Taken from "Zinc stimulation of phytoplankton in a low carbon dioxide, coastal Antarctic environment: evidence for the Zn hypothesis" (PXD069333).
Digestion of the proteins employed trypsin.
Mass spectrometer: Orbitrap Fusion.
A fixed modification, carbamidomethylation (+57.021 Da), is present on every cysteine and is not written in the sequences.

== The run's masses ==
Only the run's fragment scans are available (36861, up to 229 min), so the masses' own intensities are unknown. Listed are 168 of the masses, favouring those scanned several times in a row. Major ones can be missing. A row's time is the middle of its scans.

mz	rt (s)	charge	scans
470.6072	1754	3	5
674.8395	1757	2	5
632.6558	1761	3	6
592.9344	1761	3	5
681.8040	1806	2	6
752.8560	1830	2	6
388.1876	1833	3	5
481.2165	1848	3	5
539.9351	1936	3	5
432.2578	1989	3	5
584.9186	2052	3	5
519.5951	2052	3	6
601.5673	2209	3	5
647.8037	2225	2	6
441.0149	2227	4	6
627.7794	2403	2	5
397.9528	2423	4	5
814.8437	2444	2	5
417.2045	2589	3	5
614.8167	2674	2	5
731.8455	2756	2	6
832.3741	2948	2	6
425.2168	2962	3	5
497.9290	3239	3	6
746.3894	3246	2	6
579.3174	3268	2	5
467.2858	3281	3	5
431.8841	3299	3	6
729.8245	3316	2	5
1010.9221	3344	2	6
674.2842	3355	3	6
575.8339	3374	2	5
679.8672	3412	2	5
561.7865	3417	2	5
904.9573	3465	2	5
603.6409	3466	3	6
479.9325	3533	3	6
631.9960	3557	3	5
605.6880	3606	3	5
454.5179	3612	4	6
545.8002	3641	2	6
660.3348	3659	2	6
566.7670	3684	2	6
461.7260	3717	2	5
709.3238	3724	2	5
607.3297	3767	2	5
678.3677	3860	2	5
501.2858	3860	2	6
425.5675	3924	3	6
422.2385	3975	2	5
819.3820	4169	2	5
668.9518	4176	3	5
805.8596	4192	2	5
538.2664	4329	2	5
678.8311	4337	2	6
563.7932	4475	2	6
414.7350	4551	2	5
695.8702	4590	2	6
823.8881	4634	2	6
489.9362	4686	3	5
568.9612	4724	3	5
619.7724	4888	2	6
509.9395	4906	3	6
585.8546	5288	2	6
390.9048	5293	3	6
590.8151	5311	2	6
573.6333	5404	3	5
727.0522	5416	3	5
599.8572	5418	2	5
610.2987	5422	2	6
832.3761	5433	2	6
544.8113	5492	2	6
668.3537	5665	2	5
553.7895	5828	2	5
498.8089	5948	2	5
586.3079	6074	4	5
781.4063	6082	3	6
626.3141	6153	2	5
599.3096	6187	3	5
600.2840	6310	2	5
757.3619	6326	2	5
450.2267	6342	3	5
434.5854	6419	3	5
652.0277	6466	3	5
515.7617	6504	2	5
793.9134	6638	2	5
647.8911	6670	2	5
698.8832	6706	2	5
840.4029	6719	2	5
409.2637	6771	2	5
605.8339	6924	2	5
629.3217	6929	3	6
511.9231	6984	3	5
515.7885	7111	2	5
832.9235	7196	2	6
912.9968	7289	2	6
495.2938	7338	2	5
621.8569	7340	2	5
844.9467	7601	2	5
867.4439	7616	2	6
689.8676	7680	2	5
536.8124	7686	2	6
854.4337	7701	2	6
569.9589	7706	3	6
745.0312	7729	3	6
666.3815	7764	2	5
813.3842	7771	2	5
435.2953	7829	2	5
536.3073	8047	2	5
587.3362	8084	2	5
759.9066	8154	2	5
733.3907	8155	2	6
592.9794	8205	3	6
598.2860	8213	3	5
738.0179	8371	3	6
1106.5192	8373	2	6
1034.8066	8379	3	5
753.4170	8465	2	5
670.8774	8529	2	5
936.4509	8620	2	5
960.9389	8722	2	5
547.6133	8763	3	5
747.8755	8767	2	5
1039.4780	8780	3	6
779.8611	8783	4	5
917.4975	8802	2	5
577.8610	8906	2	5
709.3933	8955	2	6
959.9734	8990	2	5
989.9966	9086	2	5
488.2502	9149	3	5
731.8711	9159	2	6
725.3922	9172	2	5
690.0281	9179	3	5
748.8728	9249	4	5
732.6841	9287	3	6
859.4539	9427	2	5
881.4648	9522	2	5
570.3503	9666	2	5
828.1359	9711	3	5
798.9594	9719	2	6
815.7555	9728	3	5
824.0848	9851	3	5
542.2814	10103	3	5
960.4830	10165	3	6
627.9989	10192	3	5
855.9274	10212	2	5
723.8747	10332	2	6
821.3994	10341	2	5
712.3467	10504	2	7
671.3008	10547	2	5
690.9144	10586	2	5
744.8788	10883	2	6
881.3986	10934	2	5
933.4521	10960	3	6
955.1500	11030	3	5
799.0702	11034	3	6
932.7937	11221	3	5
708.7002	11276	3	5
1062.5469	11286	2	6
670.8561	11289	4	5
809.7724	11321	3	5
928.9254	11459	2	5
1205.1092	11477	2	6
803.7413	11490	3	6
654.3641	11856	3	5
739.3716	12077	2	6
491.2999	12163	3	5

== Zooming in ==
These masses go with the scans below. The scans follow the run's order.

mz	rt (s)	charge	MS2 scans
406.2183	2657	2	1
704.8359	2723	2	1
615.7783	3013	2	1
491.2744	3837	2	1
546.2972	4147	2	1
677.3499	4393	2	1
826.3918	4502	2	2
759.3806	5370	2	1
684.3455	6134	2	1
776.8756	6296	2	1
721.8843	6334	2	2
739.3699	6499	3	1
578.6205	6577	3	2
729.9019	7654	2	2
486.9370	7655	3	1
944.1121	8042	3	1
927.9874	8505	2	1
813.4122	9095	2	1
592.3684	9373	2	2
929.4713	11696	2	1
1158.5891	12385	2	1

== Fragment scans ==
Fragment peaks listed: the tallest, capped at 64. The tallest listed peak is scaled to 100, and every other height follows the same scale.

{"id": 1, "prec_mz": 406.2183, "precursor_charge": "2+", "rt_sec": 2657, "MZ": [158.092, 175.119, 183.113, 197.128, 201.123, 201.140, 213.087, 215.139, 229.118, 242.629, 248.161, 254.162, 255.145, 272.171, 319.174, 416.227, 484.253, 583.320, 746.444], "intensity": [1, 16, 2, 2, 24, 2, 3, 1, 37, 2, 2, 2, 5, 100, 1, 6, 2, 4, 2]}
ID: VEVPDPR (prob. 99%)
Peak identities:
* 175.119 = y1
* 272.171 = y2
* 484.253 = y4
* 242.629 = y4++
* 583.320 = y5
* 229.118 = b2
* 158.092 = y1-NH3
* 254.162 = y2-H2O
* 255.145 = y2-NH3
* 201.123 = a2
* 197.128 = internal VP
* 213.087 = internal PD

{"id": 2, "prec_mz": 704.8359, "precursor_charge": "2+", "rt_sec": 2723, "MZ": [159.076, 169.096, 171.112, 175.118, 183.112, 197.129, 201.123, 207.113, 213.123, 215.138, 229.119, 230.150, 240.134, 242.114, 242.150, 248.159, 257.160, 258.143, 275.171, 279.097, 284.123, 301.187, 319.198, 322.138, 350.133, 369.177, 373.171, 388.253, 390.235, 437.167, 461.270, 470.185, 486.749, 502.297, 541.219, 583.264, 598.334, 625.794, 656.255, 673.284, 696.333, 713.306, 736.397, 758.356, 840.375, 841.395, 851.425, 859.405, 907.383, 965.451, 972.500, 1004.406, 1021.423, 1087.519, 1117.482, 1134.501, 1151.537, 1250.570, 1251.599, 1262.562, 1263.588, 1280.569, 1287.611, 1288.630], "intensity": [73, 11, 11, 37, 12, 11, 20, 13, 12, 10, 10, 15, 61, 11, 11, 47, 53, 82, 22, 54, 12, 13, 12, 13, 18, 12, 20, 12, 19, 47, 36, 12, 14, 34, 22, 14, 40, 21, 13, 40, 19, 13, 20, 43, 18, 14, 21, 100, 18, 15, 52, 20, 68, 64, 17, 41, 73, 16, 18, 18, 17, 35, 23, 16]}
ID: SAYDLTCHAAATK (prob. 90%)
Peak identities:
* 248.159 = y2
* 319.198 = y3
* 390.235 = y4
* 461.270 = y5
* 598.334 = y6
* 758.356 = y7
* 859.405 = y8
* 972.500 = y9
* 486.749 = y9++
* 1087.519 = y10
* 1250.570 = y11
* 625.794 = y11++
* 159.076 = b2
* 322.138 = b3
* 437.167 = b4
* 1262.562 = b12
* 230.150 = y2-H2O
* 301.187 = y3-H2O
* 841.395 = y8-H2O
* 350.133 = internal AYD

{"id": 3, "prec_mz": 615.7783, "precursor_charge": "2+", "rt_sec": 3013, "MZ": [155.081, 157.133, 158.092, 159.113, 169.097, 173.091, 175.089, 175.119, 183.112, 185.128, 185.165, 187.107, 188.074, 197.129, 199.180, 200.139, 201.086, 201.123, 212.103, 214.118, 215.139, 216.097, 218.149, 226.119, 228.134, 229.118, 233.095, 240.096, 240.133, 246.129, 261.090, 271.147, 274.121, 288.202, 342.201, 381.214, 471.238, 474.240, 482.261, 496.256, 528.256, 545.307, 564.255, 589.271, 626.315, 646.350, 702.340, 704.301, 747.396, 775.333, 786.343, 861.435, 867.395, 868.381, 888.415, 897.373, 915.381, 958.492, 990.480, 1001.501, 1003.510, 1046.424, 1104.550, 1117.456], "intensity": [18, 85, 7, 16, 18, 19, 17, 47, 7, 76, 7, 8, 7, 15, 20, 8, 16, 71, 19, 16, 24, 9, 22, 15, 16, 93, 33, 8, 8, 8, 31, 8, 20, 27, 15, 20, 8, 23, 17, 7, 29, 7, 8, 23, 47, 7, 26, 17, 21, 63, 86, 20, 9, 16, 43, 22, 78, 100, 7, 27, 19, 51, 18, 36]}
ID: LAMECGSTYAK (prob. 99%)
Peak identities:
* 218.149 = y2
* 381.214 = y3
* 482.261 = y4
* 626.315 = y6
* 786.343 = y7
* 915.381 = y8
* 1046.424 = y9
* 1117.456 = y10
* 185.128 = b2
* 200.139 = y2-H2O
* 201.123 = y2-NH3
* 897.373 = y8-H2O
* 157.133 = a2

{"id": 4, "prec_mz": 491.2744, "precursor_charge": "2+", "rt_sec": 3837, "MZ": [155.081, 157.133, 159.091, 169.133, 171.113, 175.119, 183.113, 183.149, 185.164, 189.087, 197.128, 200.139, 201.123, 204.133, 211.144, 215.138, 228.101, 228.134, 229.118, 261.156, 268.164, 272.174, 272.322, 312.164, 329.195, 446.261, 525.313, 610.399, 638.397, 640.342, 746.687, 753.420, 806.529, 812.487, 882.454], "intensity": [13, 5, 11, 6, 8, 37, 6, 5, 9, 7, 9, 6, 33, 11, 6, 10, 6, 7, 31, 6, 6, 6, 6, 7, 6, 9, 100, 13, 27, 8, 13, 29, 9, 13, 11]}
ID: VEIDPVGPR (prob. 99%)
Peak identities:
* 175.119 = y1
* 272.174 = y2
* 329.195 = y3
* 525.313 = y5
* 640.342 = y6
* 753.420 = y7
* 882.454 = y8
* 229.118 = b2
* 312.164 = y3-NH3
* 201.123 = a2
* 155.081 = internal GP
* 169.133 = internal PV-CO
* 197.128 = internal PV

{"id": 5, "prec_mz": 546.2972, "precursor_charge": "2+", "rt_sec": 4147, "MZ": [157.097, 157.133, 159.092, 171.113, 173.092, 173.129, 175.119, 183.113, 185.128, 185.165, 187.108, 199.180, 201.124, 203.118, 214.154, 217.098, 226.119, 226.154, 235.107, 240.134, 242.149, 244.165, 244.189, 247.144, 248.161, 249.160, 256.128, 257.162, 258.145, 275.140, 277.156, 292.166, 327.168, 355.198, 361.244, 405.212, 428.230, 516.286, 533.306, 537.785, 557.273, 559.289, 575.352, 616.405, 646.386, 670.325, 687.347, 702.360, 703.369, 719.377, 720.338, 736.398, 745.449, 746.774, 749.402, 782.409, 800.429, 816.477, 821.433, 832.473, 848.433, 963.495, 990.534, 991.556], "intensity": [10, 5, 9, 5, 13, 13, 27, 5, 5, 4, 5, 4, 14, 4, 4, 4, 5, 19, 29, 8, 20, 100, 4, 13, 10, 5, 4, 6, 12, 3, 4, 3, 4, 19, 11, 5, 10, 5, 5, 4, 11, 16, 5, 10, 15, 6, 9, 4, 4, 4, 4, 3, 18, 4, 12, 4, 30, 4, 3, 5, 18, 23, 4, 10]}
ID: KYLQWEPK (prob. 99%)
Peak identities:
* 244.165 = y2
* 559.289 = y4
* 687.347 = y5
* 800.429 = y6
* 963.495 = y7
* 292.166 = b2
* 533.306 = b4
* 719.377 = b5
* 848.433 = b6
* 226.154 = y2-H2O
* 355.198 = y3-H2O
* 670.325 = y5-NH3
* 782.409 = y6-H2O
* 275.140 = b2-NH3
* 516.286 = b4-NH3
* 702.360 = b5-NH3
* 537.785 = precursor-NH3++
* 405.212 = internal YLQ
* 428.230 = internal LQW
* 557.273 = internal LQWE
* 159.092 = immonium W
Likely interfering peptide: VGTSEAALLTK, charge 2, m/z 545.31; its peaks: b2 157.097, y2 248.161, b3 258.145, y3 361.244, y6 616.405, y7 745.449, y8 832.473

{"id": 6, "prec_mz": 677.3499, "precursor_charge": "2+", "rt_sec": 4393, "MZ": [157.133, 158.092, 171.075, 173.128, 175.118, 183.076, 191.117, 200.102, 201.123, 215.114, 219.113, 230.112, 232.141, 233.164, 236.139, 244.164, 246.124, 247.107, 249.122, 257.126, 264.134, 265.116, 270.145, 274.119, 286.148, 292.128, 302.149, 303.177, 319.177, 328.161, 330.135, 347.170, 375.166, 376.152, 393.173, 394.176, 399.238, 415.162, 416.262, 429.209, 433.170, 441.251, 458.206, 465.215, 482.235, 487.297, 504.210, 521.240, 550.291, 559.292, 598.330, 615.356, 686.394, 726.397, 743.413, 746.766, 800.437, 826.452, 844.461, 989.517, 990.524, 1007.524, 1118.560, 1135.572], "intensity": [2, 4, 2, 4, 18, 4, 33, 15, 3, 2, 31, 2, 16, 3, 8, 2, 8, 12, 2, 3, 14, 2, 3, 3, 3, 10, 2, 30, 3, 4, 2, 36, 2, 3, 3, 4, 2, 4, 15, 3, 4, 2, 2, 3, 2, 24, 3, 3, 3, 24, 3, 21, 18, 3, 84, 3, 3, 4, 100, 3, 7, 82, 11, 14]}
ID: unidentified

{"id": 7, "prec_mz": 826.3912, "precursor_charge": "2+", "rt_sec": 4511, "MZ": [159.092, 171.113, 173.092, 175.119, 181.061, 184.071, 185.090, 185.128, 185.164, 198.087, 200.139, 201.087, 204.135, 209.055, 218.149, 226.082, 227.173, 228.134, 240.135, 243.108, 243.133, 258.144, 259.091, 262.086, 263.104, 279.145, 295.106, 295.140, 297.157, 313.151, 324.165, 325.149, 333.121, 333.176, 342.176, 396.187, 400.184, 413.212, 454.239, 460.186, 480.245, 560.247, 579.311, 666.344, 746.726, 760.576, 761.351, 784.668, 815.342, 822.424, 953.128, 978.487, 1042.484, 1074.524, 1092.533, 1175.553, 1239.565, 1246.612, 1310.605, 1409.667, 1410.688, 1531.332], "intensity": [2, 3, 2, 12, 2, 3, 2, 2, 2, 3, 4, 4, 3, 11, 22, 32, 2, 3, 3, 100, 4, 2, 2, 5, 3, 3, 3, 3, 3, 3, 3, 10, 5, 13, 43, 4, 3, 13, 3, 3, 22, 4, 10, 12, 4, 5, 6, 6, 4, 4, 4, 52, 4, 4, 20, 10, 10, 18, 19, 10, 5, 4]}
ID: NQVAM(+15.99)NPTNSVFDAK (prob. 75%)
Peak identities:
* 218.149 = y2
* 333.176 = y3
* 480.245 = y4
* 579.311 = y5
* 666.344 = y6
* 978.487 = y9
* 1092.533 = y10
* 1239.565 = y11
* 1310.605 = y12
* 1409.667 = y13
* 243.108 = b2
* 342.176 = b3
* 413.212 = b4
* 560.247 = b5
* 200.139 = y2-H2O
* 1074.524 = y10-H2O
* 226.082 = b2-NH3
* 324.165 = b3-H2O
* 325.149 = b3-NH3
* 396.187 = b4-NH3
* 171.113 = internal VA
* 228.134 = internal QV
* 262.086 = internal M(+15.99)N
* 263.104 = internal FD
* 295.140 = internal NPT-H2O
* 313.151 = internal NPT
* 333.121 = internal AM(+15.99)N
* 400.184 = internal PTNS
* 460.186 = internal M(+15.99)NPT

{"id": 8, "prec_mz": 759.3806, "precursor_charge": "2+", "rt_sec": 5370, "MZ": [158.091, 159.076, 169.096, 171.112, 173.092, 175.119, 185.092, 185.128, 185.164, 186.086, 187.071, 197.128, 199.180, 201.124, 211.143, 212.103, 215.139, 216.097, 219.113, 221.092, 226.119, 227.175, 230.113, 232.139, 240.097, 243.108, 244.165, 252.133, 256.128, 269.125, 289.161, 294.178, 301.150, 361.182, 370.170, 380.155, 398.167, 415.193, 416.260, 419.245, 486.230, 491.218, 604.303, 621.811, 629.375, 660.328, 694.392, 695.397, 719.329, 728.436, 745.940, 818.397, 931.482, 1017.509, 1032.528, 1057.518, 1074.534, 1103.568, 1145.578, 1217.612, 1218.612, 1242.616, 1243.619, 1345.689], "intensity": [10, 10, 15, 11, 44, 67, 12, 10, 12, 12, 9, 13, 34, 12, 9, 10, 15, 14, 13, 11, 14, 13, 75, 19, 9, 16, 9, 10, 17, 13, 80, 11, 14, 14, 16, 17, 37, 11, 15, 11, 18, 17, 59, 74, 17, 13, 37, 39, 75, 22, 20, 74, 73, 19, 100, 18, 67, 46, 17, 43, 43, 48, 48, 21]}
ID: TAGANATLVDLSDNR (prob. 99%)
Peak identities:
* 175.119 = y1
* 289.161 = y2
* 491.218 = y4
* 604.303 = y5
* 719.329 = y6
* 818.397 = y7
* 931.482 = y8
* 1032.528 = y9
* 1103.568 = y10
* 1217.612 = y11
* 173.092 = b2
* 230.113 = b3
* 301.150 = b4
* 415.193 = b5
* 486.230 = b6
* 158.091 = y1-NH3
* 212.103 = b3-H2O
* 398.167 = b5-NH3
* 186.086 = internal AN
* 197.128 = internal TL-H2O
* 201.124 = internal LS
* 215.139 = internal TL
* 243.108 = internal GAN
* 1218.612 = y11 isotope

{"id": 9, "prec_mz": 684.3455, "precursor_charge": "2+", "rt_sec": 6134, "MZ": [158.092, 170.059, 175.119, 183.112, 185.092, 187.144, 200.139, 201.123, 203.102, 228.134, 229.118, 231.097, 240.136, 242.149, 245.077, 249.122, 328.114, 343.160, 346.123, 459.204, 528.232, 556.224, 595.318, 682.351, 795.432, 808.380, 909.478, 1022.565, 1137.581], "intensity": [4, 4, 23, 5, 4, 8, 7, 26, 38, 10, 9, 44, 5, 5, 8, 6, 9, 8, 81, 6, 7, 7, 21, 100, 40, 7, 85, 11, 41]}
ID: TEDINISGSLYR (prob. 99%)
Peak identities:
* 175.119 = y1
* 595.318 = y5
* 682.351 = y6
* 795.432 = y7
* 909.478 = y8
* 1022.565 = y9
* 1137.581 = y10
* 231.097 = b2
* 346.123 = b3
* 459.204 = b4
* 158.092 = y1-NH3
* 328.114 = b3-H2O
* 556.224 = b5-NH3
* 203.102 = a2
* 183.112 = internal IS-H2O
* 200.139 = internal IN-CO
* 201.123 = internal IS
* 228.134 = internal IN
* 229.118 = internal DI
* 245.077 = internal ED
* 343.160 = internal DIN

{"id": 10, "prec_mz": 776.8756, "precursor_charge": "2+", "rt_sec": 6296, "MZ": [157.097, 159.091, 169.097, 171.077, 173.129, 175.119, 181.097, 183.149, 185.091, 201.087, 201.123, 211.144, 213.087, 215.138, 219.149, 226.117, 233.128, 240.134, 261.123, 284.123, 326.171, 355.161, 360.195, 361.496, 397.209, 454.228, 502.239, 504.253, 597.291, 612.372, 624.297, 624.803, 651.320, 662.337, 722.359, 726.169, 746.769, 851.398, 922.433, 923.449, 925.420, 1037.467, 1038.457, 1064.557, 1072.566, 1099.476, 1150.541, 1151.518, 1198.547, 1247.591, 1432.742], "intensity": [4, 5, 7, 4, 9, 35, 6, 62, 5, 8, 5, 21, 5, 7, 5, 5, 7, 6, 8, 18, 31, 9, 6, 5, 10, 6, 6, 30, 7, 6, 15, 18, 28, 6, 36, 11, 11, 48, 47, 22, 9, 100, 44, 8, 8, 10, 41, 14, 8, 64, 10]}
ID: AAYPIDAEAFGSGQR (prob. 99%)
Peak identities:
* 175.119 = y1
* 360.195 = y3
* 504.253 = y5
* 651.320 = y6
* 722.359 = y7
* 851.398 = y8
* 922.433 = y9
* 1037.467 = y10
* 1150.541 = y11
* 1247.591 = y12
* 624.297 = y12++
* 183.149 = internal PI-CO
* 201.087 = internal AE
* 211.144 = internal PI
* 233.128 = internal YP-CO
* 261.123 = internal YP
* 326.171 = internal PID
* 397.209 = internal PIDA
* 597.291 = internal PIDAEA
* 624.803 = y12++ isotope

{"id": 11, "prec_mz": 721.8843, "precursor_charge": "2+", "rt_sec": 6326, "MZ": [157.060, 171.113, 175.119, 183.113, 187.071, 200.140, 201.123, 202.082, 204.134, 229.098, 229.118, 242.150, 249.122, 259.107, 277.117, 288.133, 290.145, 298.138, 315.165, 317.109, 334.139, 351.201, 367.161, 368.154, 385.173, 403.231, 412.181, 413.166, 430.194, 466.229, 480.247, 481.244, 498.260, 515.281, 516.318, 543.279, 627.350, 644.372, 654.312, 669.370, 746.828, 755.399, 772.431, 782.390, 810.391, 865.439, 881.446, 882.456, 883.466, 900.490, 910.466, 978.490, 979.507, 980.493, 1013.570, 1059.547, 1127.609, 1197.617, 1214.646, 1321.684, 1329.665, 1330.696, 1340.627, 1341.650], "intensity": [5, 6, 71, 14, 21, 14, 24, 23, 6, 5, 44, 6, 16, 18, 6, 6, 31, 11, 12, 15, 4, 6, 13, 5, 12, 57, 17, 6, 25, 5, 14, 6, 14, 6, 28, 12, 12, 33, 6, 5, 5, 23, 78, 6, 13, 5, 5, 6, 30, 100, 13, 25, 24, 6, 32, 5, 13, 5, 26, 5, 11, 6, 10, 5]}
ID: LDSNLQQQILDR (prob. 99%)
Peak identities:
* 175.119 = y1
* 290.145 = y2
* 403.231 = y3
* 516.318 = y4
* 644.372 = y5
* 772.431 = y6
* 900.490 = y7
* 1013.570 = y8
* 1127.609 = y9
* 1214.646 = y10
* 1329.665 = y11
* 229.118 = b2
* 430.194 = b4
* 543.279 = b5
* 627.350 = y5-NH3
* 755.399 = y6-NH3
* 883.466 = y7-NH3
* 1197.617 = y10-NH3
* 298.138 = b3-H2O
* 412.181 = b4-H2O
* 413.166 = b4-NH3
* 654.312 = b6-NH3
* 201.123 = a2
* 515.281 = a5
* 202.082 = internal SN
* 242.150 = internal LQ
* 315.165 = internal SNL
* 317.109 = internal DSN

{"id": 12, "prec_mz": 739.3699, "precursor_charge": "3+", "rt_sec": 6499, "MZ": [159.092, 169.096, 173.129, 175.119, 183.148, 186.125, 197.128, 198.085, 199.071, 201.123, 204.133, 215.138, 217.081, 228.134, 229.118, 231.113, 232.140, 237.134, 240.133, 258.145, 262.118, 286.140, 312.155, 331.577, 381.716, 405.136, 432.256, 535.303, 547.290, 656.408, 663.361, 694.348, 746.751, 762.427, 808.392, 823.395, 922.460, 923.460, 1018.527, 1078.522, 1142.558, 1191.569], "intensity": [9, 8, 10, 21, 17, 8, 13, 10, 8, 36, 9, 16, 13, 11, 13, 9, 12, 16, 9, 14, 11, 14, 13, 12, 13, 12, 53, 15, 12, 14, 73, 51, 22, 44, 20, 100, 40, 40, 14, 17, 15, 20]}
ID: VHGLQQVQAGEM(+15.99)VEFDSGLR (prob. 90%)
Peak identities:
* 175.119 = y1
* 432.256 = y4
* 547.290 = y5
* 694.348 = y6
* 823.395 = y7
* 922.460 = y8
* 237.134 = b2
* 535.303 = b5
* 663.361 = b6
* 762.427 = b7
* 381.716 = b7++
* 1018.527 = b10
* 1191.569 = y11-CH4SO
* 201.123 = internal VE-CO
* 228.134 = internal QV
* 229.118 = internal VE
* 240.133 = internal SGL-H2O
* 258.145 = internal SGL
* 923.460 = y8 isotope

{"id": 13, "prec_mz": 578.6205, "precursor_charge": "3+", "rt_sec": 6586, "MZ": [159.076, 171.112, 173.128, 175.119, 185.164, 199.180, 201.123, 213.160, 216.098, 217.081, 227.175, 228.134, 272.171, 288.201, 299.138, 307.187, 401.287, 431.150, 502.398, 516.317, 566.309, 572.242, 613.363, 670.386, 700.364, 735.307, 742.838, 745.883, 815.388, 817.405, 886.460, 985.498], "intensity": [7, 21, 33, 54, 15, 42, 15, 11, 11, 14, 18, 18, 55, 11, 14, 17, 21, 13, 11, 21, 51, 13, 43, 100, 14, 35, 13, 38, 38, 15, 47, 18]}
ID: NEGRDYLSQ(+0.98)GPDILR (prob. 90%)
Peak identities:
* 175.119 = y1
* 288.201 = y2
* 401.287 = y3
* 516.317 = y4
* 613.363 = y5
* 307.187 = y5++
* 670.386 = y6
* 886.460 = y8
* 745.883 = y13++
* 572.242 = b5
* 735.307 = b6
* 216.098 = a2
* 173.128 = internal LS-CO
* 199.180 = internal IL-CO
* 201.123 = internal LS
* 217.081 = internal SQ(+0.98)
* 227.175 = internal IL

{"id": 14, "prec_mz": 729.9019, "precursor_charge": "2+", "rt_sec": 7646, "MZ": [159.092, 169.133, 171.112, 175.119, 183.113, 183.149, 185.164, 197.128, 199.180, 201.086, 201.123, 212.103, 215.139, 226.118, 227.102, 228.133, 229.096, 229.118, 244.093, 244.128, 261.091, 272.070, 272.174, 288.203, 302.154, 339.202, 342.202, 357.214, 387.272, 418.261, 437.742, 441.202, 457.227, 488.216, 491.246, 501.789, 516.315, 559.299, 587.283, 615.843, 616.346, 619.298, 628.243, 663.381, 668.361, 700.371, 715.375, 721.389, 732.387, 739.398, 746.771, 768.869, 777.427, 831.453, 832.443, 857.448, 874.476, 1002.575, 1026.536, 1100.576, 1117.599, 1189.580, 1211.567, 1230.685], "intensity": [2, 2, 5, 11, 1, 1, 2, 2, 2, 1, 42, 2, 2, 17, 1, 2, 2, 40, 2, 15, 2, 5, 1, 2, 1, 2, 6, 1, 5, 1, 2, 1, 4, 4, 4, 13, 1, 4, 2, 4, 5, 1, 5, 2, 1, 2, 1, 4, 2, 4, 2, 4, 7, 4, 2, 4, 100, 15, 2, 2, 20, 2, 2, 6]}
ID: DLLDKPNFEVIR (prob. 99%)
Peak identities:
* 175.119 = y1
* 288.203 = y2
* 387.272 = y3
* 516.315 = y4
* 663.381 = y5
* 777.427 = y6
* 874.476 = y7
* 437.742 = y7++
* 1002.575 = y8
* 501.789 = y8++
* 1117.599 = y9
* 559.299 = y9++
* 1230.685 = y10
* 615.843 = y10++
* 229.118 = b2
* 342.202 = b3
* 457.227 = b4
* 857.448 = y7-NH3
* 1100.576 = y9-NH3
* 201.123 = a2
* 721.389 = precursor-NH3++
* 212.103 = internal PN
* 244.128 = internal DK
* 357.214 = internal LDK
* 488.216 = internal PNFE
* 587.283 = internal PNFEV
* 616.346 = y10++ isotope

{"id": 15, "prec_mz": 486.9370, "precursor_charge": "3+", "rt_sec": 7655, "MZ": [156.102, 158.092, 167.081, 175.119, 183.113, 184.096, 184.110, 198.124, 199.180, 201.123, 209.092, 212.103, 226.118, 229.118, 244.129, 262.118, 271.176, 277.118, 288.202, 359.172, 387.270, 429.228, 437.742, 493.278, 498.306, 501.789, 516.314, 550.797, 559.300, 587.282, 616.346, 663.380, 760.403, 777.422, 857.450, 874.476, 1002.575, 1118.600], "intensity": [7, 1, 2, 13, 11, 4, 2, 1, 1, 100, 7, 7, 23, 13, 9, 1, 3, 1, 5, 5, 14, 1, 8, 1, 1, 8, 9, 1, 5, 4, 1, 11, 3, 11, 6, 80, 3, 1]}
The same neutral mass as scan 14, in a different charge state and at about the same time. The peaks in common include scan 14's y4, y5, y6, y7, y7++, y8, y8++ and y9++.
ID: DLLDKPNFEVIR (prob. 99%)
Peak identities:
* 175.119 = y1
* 288.202 = y2
* 387.270 = y3
* 516.314 = y4
* 663.380 = y5
* 777.422 = y6
* 874.476 = y7
* 437.742 = y7++
* 1002.575 = y8
* 501.789 = y8++
* 559.300 = y9++
* 229.118 = b2
* 158.092 = y1-NH3
* 271.176 = y2-NH3
* 498.306 = y4-H2O
* 760.403 = y6-NH3
* 857.450 = y7-NH3
* 429.228 = y7-NH3++
* 493.278 = y8-NH3++
* 201.123 = a2
* 212.103 = internal PN
* 244.129 = internal DK
* 262.118 = internal NF
* 277.118 = internal FE
* 359.172 = internal PNF
* 587.282 = internal PNFEV

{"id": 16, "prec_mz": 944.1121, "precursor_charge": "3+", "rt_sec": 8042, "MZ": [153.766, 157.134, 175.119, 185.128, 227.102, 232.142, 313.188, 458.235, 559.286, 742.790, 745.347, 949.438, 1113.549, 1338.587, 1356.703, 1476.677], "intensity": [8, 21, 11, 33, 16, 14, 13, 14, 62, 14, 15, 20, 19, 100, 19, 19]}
ID: ALAGVDGVFHM(+15.99)AAVHPEYGFADTPEGR (prob. 90%)
Peak identities:
* 175.119 = y1
* 232.142 = y2
* 458.235 = y4
* 559.286 = y5
* 745.347 = y7
* 949.438 = y9
* 1338.587 = y12
* 185.128 = b2
* 313.188 = b4
* 157.134 = a2
* 227.102 = internal PE

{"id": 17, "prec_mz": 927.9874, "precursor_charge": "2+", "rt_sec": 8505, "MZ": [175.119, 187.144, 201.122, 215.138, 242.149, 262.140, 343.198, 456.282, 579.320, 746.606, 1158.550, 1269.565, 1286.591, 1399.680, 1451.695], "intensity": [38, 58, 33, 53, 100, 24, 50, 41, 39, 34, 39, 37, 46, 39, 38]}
ID: TIQLLQSNQYSFAVDK (prob. 90%)
Peak identities:
* 262.140 = y2
* 579.320 = y5
* 1158.550 = y10
* 1286.591 = y11
* 1399.680 = y12
* 215.138 = b2
* 343.198 = b3
* 456.282 = b4
* 1269.565 = y11-NH3
* 187.144 = a2
* 242.149 = internal IQ

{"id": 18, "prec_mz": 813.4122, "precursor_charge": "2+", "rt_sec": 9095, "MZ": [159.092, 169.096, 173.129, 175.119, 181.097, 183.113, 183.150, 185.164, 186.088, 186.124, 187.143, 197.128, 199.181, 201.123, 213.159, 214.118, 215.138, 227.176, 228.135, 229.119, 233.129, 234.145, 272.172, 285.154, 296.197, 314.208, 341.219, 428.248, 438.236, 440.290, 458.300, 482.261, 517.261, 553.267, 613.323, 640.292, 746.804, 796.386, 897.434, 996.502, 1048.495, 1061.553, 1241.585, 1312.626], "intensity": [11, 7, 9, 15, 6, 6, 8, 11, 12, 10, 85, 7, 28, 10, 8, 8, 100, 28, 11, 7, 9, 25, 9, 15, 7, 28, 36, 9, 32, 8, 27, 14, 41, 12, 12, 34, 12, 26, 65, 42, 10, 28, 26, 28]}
ID: TLVANMVTGVSDGFSK (prob. 99%)
Peak identities:
* 234.145 = y2
* 438.236 = y4
* 553.267 = y5
* 640.292 = y6
* 796.386 = y8
* 897.434 = y9
* 996.502 = y10
* 1241.585 = y12
* 1312.626 = y13
* 215.138 = b2
* 314.208 = b3
* 197.128 = b2-H2O
* 296.197 = b3-H2O
* 482.261 = b5-NH3
* 187.143 = a2
* 173.129 = internal VT-CO
* 183.113 = internal VT-H2O
* 185.164 = internal LV-CO
* 186.088 = internal AN
* 201.123 = internal VT
* 213.159 = internal LV
* 285.154 = internal VAN

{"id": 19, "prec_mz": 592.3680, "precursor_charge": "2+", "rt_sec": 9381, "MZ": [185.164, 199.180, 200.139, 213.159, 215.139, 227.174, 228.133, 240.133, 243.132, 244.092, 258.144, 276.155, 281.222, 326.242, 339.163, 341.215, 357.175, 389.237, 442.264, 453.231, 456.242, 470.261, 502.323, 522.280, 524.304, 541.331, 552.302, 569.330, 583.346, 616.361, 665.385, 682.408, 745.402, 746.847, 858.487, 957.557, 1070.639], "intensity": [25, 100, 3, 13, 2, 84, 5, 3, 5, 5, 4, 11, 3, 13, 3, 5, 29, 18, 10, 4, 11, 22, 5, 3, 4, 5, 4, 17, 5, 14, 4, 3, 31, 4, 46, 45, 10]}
ID: ILVIENLIEK (prob. 99%)
Peak identities:
* 276.155 = y2
* 389.237 = y3
* 502.323 = y4
* 616.361 = y5
* 745.402 = y6
* 858.487 = y7
* 957.557 = y8
* 1070.639 = y9
* 227.174 = b2
* 326.242 = b3
* 682.408 = b6
* 258.144 = y2-H2O
* 665.385 = b6-NH3
* 199.180 = a2
* 185.164 = internal LV-CO
* 200.139 = internal NL-CO
* 213.159 = internal LV
* 215.139 = internal IE-CO
* 228.133 = internal NL
* 243.132 = internal IE
* 244.092 = internal EN
* 339.163 = internal IEN-H2O
* 341.215 = internal NLI
* 357.175 = internal IEN
* 456.242 = internal VIEN
* 470.261 = internal IENL

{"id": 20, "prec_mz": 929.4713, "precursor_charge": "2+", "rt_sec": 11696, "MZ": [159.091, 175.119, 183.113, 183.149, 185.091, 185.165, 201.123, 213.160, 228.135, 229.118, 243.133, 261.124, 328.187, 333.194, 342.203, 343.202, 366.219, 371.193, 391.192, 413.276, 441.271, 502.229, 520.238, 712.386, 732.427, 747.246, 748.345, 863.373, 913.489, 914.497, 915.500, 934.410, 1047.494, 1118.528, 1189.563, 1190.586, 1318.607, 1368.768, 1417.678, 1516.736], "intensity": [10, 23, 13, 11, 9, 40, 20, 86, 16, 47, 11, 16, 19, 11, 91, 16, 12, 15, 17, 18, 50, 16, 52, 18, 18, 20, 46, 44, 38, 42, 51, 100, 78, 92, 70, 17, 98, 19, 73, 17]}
ID: LVEVVEAALADIDESER (prob. 90%)
Peak identities:
* 175.119 = y1
* 391.192 = y3
* 520.238 = y4
* 748.345 = y6
* 863.373 = y7
* 934.410 = y8
* 1047.494 = y9
* 1118.528 = y10
* 1189.563 = y11
* 1318.607 = y12
* 1417.678 = y13
* 1516.736 = y14
* 213.160 = b2
* 342.203 = b3
* 441.271 = b4
* 502.229 = y4-H2O
* 185.165 = a2
* 413.276 = a4
* 201.123 = internal VE-CO
* 229.118 = internal VE
* 328.187 = internal VEV
* 371.193 = internal VEAA

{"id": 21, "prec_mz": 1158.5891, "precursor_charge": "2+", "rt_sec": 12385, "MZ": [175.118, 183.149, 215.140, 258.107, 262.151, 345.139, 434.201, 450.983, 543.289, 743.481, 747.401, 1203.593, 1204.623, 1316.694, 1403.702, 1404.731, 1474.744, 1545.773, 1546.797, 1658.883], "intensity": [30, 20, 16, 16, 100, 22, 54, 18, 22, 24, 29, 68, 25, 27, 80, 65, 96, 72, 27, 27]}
ID: ELASQELAASINTLEQAIGDSR (prob. 90%)
Peak identities:
* 175.118 = y1
* 262.151 = y2
* 434.201 = y4
* 1203.593 = y11
* 1316.694 = y12
* 1403.702 = y13
* 1474.744 = y14
* 1545.773 = y15
* 1658.883 = y16
* 215.140 = a2
* 258.107 = internal QE
* 345.139 = internal SQE

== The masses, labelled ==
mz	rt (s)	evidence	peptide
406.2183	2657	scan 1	VEVPDPR
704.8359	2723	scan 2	SAYDLTCHAAATK
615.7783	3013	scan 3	LAMECGSTYAK
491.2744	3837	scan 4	VEIDPVGPR
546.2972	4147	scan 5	KYLQWEPK
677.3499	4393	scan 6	unknown
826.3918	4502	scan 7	NQVAM(+15.99)NPTNSVFDAK (uncertain)
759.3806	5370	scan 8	TAGANATLVDLSDNR
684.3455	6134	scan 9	TEDINISGSLYR
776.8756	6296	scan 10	AAYPIDAEAFGSGQR
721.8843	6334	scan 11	LDSNLQQQILDR
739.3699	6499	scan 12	VHGLQQVQAGEM(+15.99)VEFDSGLR
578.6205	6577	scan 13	NEGRDYLSQ(+0.98)GPDILR
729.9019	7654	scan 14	DLLDKPNFEVIR
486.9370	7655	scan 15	DLLDKPNFEVIR
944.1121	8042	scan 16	ALAGVDGVFHM(+15.99)AAVHPEYGFADTPEGR
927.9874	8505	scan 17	TIQLLQSNQYSFAVDK
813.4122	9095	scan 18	TLVANMVTGVSDGFSK
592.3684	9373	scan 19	ILVIENLIEK
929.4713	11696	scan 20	LVEVVEAALADIDESER
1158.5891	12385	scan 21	ELASQELAASINTLEQAIGDSR